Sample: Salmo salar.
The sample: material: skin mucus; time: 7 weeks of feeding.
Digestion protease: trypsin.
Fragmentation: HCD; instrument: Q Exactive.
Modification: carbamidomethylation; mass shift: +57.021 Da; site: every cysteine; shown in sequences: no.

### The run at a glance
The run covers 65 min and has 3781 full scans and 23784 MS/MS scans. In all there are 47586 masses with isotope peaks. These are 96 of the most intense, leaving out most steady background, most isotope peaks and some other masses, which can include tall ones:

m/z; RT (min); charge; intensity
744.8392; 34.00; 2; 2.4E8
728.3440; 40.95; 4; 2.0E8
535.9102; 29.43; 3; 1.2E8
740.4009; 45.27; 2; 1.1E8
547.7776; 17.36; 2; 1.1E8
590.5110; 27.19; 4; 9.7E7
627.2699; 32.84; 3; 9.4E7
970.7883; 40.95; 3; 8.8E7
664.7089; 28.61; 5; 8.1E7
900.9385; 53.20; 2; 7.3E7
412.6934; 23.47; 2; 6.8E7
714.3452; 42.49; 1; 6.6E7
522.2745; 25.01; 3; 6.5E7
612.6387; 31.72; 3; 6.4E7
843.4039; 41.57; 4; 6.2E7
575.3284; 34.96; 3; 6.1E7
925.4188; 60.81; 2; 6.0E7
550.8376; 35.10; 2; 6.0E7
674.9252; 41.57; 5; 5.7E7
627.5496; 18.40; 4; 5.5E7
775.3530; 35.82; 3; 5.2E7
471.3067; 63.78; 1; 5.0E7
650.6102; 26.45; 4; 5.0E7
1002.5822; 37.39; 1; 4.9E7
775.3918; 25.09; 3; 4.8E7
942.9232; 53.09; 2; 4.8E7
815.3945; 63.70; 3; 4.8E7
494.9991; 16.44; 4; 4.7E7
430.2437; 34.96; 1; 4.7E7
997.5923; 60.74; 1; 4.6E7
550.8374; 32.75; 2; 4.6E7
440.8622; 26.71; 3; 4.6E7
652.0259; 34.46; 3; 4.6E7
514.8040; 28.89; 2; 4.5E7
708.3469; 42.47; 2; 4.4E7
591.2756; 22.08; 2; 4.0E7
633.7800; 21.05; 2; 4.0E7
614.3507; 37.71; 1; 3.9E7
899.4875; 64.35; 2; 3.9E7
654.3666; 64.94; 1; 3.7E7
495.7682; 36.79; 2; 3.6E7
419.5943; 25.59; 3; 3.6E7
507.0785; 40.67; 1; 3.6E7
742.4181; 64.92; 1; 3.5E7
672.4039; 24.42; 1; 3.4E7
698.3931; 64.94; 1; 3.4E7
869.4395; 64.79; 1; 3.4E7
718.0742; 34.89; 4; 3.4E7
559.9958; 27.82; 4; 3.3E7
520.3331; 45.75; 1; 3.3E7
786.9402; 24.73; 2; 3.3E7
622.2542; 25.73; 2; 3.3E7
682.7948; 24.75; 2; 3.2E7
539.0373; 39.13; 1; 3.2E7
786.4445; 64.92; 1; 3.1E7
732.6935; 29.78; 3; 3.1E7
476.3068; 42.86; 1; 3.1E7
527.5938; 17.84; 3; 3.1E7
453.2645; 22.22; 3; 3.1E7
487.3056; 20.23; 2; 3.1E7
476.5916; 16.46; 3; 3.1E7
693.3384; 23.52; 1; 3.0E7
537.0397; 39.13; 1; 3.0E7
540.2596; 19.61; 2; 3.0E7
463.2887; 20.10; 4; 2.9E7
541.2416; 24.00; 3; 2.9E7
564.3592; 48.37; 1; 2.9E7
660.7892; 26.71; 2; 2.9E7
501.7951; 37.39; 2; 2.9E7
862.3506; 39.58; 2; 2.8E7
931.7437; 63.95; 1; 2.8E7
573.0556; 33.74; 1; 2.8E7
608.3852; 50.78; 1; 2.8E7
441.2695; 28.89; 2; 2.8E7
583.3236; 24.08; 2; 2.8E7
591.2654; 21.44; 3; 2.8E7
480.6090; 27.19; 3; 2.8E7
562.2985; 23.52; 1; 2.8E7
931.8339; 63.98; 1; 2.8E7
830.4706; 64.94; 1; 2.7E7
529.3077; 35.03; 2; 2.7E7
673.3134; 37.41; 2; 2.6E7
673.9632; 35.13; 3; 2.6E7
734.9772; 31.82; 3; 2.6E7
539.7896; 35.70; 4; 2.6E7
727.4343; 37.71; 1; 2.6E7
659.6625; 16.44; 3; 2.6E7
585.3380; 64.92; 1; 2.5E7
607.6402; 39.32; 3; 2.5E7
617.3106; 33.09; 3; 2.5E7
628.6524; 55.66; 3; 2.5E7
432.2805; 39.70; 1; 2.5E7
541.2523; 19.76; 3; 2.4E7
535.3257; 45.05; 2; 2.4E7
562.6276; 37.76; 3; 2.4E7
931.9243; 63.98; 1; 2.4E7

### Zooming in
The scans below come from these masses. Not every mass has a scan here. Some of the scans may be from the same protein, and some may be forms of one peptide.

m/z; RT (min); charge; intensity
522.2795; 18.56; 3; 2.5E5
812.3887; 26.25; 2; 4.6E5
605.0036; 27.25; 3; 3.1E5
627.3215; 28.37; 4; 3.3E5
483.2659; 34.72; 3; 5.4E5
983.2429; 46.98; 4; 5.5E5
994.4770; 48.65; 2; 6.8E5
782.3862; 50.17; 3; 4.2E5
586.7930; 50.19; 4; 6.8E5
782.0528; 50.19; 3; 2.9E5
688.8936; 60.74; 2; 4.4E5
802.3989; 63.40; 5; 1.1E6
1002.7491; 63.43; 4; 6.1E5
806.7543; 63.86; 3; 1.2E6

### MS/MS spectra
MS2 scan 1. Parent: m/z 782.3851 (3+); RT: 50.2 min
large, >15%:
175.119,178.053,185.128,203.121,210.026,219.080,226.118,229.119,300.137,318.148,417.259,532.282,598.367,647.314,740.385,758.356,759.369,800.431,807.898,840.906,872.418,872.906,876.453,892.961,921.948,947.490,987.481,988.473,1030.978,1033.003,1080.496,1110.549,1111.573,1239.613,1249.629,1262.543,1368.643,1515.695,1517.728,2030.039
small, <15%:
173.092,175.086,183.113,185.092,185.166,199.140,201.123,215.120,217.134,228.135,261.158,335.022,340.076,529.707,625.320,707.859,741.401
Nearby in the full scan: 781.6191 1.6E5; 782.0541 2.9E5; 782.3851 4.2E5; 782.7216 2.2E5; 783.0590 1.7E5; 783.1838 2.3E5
Candidate sequences:
1) AIVSMVEVFEEYATKDDKNR picked at isotope +1, probability 99%
Protein: S100-A5 (S10A5, B5XGM0)
Assignments:
mz,ion
175.119,y1
417.259,y3
532.282,y4
647.314,y5
876.453,y7
947.490,y8
1110.549,y9
1239.613,y10
1368.643,y11
1515.695,y12
758.356,y12^2+
807.898,y13^2+
872.418,y14^2+
921.948,y15^2+
987.481,y16^2+
1030.978,y17^2+
1080.496,y18^2+
185.128,b2
840.906,b15-17^2+
173.092,int(AT)
201.123,int(VE-28)
219.080,int(SM)
229.119,int(VE)
300.137,int(VSM-18)
318.148,int(VSM)

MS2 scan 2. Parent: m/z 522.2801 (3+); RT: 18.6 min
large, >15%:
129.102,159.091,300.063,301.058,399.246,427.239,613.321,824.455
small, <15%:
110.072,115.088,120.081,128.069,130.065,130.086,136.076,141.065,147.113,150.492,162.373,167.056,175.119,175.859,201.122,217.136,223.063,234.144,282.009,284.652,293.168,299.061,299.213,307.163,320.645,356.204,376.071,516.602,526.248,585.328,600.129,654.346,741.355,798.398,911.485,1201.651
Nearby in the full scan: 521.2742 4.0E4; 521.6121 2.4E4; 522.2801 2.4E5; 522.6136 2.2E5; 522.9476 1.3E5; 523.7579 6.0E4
Candidate sequences:
1) RAQAWQGLKEYSK, probability 99%
Protein: Peptidyl-prolyl cis-trans isomerase D (PPID, B5X5H7)
Assignments:
mz,ion
147.113,y1
234.144,y2
526.248,y4
654.346,y5
824.455,y7
356.204,b3
427.239,b4
613.321,b5
307.163,b5^2+
798.398,b7
911.485,b8
129.102,y1-18
130.086,y1-17
399.246,a4
585.328,a5
516.602,p-17^3+
136.076,imm. Y
159.091,imm. W

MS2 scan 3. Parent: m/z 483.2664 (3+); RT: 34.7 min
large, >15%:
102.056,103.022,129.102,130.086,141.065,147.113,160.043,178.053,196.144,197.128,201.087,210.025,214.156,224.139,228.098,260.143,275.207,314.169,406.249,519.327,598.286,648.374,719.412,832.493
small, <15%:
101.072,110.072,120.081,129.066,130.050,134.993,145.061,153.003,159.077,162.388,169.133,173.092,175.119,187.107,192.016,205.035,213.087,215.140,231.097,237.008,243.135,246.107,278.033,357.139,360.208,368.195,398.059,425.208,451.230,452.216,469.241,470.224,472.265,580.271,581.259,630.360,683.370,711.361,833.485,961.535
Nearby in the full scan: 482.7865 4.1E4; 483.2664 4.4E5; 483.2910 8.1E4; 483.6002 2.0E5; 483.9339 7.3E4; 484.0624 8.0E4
Candidate sequences:
1) QLSGTELAELMKK, probability 99%
Protein: S100-A5 (S10A5, B5XGM0)
Assignments:
mz,ion
147.113,y1
275.207,y2
406.249,y3
519.327,y4
648.374,y5
719.412,y6
360.208,y6^2+
832.493,y7
961.535,y8
129.102,y1-18
130.086,y1-17
630.360,y5-18
472.265,y8-18^2+
224.139,b2-18
368.195,b4-18
469.241,b5-18
470.224,b5-17
598.286,b6-18
711.361,b7-18
101.072,a1
214.156,a2
228.098,int(SGT-18)
246.107,int(SGT)
314.169,int(ELA)
102.056,imm. E

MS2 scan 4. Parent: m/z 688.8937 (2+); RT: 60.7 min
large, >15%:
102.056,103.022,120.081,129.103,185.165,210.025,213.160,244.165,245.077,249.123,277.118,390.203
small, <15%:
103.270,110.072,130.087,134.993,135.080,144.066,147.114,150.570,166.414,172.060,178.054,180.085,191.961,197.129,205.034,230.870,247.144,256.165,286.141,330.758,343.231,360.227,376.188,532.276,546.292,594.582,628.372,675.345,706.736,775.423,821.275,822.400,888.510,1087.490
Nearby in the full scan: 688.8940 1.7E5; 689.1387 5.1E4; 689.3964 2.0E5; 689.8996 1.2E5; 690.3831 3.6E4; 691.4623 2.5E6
Candidate sequences:
1) IVFELFADVVPK, probability 99%
Protein: Peptidyl-prolyl cis-trans isomerase D (PPID, B5X5H7)
Assignments:
mz,ion
147.114,y1
244.165,y2
343.231,y3
628.372,y6
775.423,y7
888.510,y8
213.160,b2
360.227,b3
129.103,y1-18
130.087,y1-17
185.165,a2
197.129,int(VP)
247.144,int(VF)
249.123,int(FE-28)
277.118,int(FE)
286.141,int(ADV)
376.188,int(VFE)
390.203,int(FEL)
102.056,imm. E
120.081,imm. F

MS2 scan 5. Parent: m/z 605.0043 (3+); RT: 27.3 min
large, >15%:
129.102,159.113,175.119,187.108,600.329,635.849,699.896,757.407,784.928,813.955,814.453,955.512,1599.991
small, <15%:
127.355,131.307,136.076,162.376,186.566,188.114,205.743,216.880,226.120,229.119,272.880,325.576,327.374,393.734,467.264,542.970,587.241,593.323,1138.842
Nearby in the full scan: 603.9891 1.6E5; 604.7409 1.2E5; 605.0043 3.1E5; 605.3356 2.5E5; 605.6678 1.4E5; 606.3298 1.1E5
Candidate sequences:
1) SVLDKAVQADQVVRER, probability 90%
Protein: Programmed cell death 6-interacting protein (LOC106588745, A0A1S3Q0Z1)
Assignments:
mz,ion
175.119,y1
393.734,y6^2+
600.329,y10^2+
635.849,y11^2+
699.896,y12^2+
757.407,y13^2+
813.955,y14^2+
542.970,y14^3+
187.108,b2
159.113,a2
229.119,int(LD)
814.453,y14^2+ M+1

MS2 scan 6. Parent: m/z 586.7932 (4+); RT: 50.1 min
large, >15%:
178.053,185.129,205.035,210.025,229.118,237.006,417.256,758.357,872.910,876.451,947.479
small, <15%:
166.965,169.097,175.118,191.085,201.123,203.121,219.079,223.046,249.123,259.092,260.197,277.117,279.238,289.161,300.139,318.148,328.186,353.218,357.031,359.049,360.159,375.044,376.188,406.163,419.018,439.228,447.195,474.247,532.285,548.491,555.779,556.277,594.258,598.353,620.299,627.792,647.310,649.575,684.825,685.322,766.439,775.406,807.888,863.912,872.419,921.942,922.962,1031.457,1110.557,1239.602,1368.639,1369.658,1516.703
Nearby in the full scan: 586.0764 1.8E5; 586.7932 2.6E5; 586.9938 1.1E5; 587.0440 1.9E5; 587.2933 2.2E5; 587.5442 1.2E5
Candidate sequences:
1) AIVSMVEVFEEYATKDDKNR, probability 99%
Protein: S100-A5 (S10A5, B5XGM0)
Assignments:
mz,ion
175.118,y1
289.161,y2
417.256,y3
532.285,y4
647.310,y5
775.406,y6
876.451,y7
947.479,y8
474.247,y8^2+
1110.557,y9
555.779,y9^2+
1239.602,y10
620.299,y10^2+
1368.639,y11
684.825,y11^2+
758.357,y12^2+
807.888,y13^2+
872.419,y14^2+
921.942,y15^2+
185.129,b2
863.912,y14-17^2+
353.218,b4-18
300.139,int(VSM-18)
318.148,int(VSM)
328.186,int(VEV)
360.159,int(MVE)
376.188,int(EVF)
406.163,int(FEE)
556.277,y9^2+ M+1
685.322,y11^2+ M+1

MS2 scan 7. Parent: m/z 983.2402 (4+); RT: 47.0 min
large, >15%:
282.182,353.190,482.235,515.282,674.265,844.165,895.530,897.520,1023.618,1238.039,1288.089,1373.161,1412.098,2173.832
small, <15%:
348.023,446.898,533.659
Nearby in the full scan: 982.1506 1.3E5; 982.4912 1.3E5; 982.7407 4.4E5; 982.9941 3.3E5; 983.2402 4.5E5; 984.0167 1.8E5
Candidate sequences: no reliable match

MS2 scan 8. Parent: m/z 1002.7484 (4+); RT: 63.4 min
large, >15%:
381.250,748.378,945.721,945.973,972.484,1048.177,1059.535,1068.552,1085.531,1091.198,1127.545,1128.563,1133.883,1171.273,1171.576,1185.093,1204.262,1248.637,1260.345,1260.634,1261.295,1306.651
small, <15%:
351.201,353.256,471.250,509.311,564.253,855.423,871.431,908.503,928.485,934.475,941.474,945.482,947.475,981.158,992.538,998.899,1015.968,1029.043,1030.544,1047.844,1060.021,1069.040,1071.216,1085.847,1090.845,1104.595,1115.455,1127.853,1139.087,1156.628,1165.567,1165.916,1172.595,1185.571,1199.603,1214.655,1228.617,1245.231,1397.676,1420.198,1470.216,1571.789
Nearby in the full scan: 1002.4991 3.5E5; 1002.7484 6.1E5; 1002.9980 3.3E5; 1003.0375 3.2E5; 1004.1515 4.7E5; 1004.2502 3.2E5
Candidate sequences:
1) VEPAVLQEAMTNLDKNHDGEIN[+0.9840]FREFSMFLATLAR, probability 15%
2) VEPAVLQEAMTNLDKNHDGEINFREFSMFLATLAR picked at isotope +1, probability 15%
3) VEPAVLQEAMTNLDKN[+0.9840]HDGEINFREFSMFLATLAR, probability 10%
4) VEPAVLQEAMTN[+0.9840]LDKNHDGEINFREFSMFLATLAR, probability 5%
5) another sequence or form, probability 55%
Protein: S100-A5 (S10A5, B5XGM0), if the peptide is right
Assignments for the first candidate:
mz,ion
1156.628,y10
1059.535,y18^2+
1185.093,y20^2+
1306.651,y22^2+
871.431,y22^3+
1420.198,y24^2+
1571.789,y27^2+
1048.177,y27^3+
1091.198,y28^3+
1133.883,y29^3+
1171.576,y30^3+
1260.634,y33^3+
945.721,y33^4+
1068.552,b10
945.973,b17^2+
992.538,y9-17
509.311,int(PAVLQ)

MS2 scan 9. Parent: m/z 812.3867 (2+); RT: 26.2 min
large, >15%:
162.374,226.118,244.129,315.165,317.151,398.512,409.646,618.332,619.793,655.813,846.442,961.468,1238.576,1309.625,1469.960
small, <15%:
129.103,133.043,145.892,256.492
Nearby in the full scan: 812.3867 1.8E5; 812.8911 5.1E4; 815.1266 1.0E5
Candidate sequences: none found

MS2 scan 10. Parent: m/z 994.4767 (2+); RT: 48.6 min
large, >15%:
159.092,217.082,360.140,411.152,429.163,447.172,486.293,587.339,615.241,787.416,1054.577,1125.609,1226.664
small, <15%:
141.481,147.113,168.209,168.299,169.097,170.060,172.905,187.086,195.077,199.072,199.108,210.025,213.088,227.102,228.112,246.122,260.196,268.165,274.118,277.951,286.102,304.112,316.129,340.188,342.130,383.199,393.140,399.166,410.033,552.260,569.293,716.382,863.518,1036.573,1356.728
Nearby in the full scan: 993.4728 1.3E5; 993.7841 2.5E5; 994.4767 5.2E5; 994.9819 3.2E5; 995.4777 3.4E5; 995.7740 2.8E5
Candidate sequences:
1) [+42.0106]-TSESWETAPAVAETPEIK, probability 99%
Protein: Small ribosomal subunit protein uS7 (LOC106570065, A0A1S3M391)
Assignments:
mz,ion
147.113,y1
260.196,y2
486.293,y4
587.339,y5
716.382,y6
787.416,y7
1054.577,y10
1125.609,y11
1226.664,y12
360.140,b3
447.172,b4
1036.573,y10-18
213.088,b2-18
342.130,b3-18
429.163,b4-18
615.241,b5-18
169.097,int(AP)
199.072,int(SE-18)
199.108,int(TP)
217.082,int(SE)
227.102,int(PE)
246.122,int(SW-28)
268.165,int(PAV)
274.118,int(SW)
286.102,int(SES-18)
304.112,int(SES)
316.129,int(WE)
340.188,int(PEI)
569.293,int(PAVAET)
159.092,imm. W

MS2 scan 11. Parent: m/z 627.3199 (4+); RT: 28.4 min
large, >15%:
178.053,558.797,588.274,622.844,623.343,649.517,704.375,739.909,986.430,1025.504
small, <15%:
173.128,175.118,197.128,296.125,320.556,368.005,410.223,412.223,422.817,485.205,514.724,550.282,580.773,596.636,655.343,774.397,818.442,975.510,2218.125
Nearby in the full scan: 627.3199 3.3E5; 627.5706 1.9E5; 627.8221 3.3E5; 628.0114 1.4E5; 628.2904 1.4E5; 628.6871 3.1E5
Candidate sequences:
1) WNRTPSEDLYKPLRAEGGNFR, probability 90%
Protein: Programmed cell death 6-interacting protein (LOC106588745, A0A1S3Q0Z1)
Assignments:
mz,ion
175.118,y1
558.797,y10^2+
622.844,y11^2+
704.375,y12^2+
986.430,b8
485.205,b8-17^2+
623.343,y11^2+ M+1

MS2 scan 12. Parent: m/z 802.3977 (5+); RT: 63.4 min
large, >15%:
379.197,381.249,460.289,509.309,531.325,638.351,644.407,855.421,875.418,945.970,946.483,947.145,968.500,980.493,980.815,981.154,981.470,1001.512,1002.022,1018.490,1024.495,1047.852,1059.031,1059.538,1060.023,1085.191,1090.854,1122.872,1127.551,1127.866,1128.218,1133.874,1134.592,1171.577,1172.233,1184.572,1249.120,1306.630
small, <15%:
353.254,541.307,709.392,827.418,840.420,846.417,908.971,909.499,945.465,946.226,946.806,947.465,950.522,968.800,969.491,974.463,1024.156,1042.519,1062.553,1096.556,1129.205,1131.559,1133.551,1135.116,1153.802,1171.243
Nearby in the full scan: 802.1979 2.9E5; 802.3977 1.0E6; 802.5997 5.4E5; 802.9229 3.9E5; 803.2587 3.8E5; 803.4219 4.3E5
Candidate sequences:
1) VEPAVLQEAMTNLDKN[+0.9840]HDGEINFREFSMFLATLAR, probability 35%
2) VEPAVLQEAMTNLDKNHDGEIN[+0.9840]FREFSMFLATLAR, probability 25%
3) VEPAVLQEAMTN[+0.9840]LDKNHDGEINFREFSMFLATLAR, probability 5%
4) another sequence or form, probability 35%
The doubt is over which residue is modified.
Protein: S100-A5 (S10A5, B5XGM0), if the peptide is right
Assignments for the first candidate:
mz,ion
460.289,y4
531.325,y5
644.407,y6
1001.512,y17^2+
1059.031,y18^2+
1127.551,y19^2+
1249.120,y21^2+
1306.630,y22^2+
947.145,y24^3+
980.815,y25^3+
1024.495,y26^3+
1133.874,y29^3+
1171.577,y30^3+
379.197,b4-18
381.249,int(PAVL)
509.309,int(PAVLQ)
638.351,int(PAVLQE)
981.154,y25^3+ M+1
1002.022,y17^2+ M+1
1059.538,y18^2+ M+1

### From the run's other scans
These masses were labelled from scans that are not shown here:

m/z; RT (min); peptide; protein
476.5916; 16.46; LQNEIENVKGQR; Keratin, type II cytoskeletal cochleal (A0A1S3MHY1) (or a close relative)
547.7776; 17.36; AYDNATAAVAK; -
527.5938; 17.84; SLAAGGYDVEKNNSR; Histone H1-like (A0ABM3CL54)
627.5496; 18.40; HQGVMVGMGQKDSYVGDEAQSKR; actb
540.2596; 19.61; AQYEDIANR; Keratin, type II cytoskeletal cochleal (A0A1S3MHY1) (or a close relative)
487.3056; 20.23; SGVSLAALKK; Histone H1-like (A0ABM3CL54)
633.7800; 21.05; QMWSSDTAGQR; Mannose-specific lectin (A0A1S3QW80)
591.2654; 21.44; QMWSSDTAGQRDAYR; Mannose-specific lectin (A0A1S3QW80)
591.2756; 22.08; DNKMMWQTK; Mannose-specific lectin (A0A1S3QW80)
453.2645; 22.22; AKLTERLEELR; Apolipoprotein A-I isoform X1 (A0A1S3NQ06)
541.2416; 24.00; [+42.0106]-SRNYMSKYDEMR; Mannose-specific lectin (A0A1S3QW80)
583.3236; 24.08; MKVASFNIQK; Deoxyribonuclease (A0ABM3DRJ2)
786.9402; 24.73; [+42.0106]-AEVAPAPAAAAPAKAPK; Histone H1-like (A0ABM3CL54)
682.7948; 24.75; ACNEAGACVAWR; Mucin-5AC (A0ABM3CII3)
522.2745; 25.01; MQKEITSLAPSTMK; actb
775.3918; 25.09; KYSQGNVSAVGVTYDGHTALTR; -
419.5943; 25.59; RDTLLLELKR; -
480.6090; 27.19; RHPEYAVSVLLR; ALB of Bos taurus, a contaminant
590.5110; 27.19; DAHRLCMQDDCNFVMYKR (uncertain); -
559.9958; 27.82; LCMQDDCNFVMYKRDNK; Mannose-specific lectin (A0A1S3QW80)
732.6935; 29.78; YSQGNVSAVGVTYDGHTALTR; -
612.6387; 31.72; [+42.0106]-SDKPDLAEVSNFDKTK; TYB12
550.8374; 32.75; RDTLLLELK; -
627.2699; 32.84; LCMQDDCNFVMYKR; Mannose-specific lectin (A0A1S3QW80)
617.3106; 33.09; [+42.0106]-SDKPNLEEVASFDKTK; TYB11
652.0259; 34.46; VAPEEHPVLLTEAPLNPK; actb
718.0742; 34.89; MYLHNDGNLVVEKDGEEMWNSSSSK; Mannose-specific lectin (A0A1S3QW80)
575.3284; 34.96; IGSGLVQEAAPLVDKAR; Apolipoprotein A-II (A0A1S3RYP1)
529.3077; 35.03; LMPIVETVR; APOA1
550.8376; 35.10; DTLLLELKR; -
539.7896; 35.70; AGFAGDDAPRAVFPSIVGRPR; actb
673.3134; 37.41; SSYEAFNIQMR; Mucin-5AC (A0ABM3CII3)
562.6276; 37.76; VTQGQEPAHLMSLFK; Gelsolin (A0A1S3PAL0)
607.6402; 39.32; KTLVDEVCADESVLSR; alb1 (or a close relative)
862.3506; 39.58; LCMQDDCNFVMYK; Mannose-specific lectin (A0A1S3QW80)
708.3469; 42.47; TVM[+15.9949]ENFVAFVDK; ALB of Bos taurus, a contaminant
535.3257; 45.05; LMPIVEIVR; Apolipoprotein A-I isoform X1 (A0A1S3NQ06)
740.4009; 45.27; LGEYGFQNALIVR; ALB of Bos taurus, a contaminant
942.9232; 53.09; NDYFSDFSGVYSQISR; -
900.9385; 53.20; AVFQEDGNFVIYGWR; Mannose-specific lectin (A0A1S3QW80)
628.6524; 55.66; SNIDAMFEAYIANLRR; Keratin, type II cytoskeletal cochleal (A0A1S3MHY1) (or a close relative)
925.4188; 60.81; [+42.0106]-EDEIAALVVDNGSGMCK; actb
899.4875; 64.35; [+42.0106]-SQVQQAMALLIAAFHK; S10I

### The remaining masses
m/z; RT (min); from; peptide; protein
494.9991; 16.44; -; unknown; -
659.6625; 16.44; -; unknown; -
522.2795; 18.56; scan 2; RAQAWQGLKEYSK; PPID
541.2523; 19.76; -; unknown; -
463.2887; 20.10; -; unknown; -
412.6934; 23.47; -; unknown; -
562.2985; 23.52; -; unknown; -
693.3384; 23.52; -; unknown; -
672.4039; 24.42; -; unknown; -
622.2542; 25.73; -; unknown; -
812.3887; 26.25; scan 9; unknown; -
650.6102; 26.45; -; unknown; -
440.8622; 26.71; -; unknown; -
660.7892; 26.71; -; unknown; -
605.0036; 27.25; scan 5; SVLDKAVQADQVVRER; Programmed cell death 6-interacting protein (A0A1S3Q0Z1)
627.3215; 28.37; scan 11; WNRTPSEDLYKPLRAEGGNFR; Programmed cell death 6-interacting protein (A0A1S3Q0Z1)
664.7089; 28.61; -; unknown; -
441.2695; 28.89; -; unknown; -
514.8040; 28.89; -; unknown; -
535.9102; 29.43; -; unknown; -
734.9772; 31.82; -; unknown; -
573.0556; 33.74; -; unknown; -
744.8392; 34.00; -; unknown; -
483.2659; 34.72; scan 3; QLSGTELAELMKK; S10A5
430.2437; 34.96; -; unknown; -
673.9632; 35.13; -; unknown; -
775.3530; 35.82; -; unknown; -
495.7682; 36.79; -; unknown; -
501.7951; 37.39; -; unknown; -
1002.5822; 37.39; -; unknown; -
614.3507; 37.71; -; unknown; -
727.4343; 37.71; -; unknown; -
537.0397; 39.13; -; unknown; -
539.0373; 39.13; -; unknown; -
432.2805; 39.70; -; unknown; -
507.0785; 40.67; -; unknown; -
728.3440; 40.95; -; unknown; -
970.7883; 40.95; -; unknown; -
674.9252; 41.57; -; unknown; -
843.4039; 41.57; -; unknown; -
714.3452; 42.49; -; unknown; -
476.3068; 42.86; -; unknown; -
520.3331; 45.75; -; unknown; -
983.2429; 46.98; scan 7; unknown; -
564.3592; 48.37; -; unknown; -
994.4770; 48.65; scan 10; [+42.0106]-TSESWETAPAVAETPEIK; Small ribosomal subunit protein uS7 (A0A1S3M391)
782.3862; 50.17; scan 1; AIVSMVEVFEEYATKDDKNR picked at isotope +1; S10A5
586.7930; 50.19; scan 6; AIVSMVEVFEEYATKDDKNR; S10A5
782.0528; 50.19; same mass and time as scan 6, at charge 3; AIVSMVEVFEEYATKDDKNR; S10A5
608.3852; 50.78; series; probably an ethoxylated polymer, in a series with steps of C2H4O; -
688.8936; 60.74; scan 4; IVFELFADVVPK; PPID
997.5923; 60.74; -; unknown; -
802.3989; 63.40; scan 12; VEPAVLQEAMTNLDKN[+0.9840]HDGEINFREFSMFLATLAR (only a guess); S10A5, if the peptide is right
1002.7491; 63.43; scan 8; VEPAVLQEAMTNLDKNHDGEIN[+0.9840]FREFSMFLATLAR (only a guess); S10A5, if the peptide is right
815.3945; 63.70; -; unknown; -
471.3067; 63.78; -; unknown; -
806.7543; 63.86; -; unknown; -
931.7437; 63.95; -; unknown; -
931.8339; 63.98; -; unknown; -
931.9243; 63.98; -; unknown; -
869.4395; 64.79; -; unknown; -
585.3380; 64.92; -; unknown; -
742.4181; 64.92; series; probably an ethoxylated polymer, in a series with steps of C2H4O; -
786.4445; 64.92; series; probably an ethoxylated polymer, in a series with steps of C2H4O; -
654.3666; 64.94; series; probably an ethoxylated polymer, in a series with steps of C2H4O; -
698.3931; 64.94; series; probably an ethoxylated polymer, in a series with steps of C2H4O; -
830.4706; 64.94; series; probably an ethoxylated polymer, in a series with steps of C2H4O; -

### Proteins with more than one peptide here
- Scans 1, 3 and 6: 2 peptides of S100-A5 (S10A5, B5XGM0). These scans cover residues 7-39 of its 104 residues. Scans 8 and 12 may belong here too.
- Scans 2 and 4: 2 peptides of Peptidyl-prolyl cis-trans isomerase D (PPID, B5X5H7). These scans cover residues 32-43 and 314-326 of its 371 residues.
- Scans 5 and 11: 2 peptides of Programmed cell death 6-interacting protein (LOC106588745, A0A1S3Q0Z1). These scans cover residues 480-516 of its 887 residues.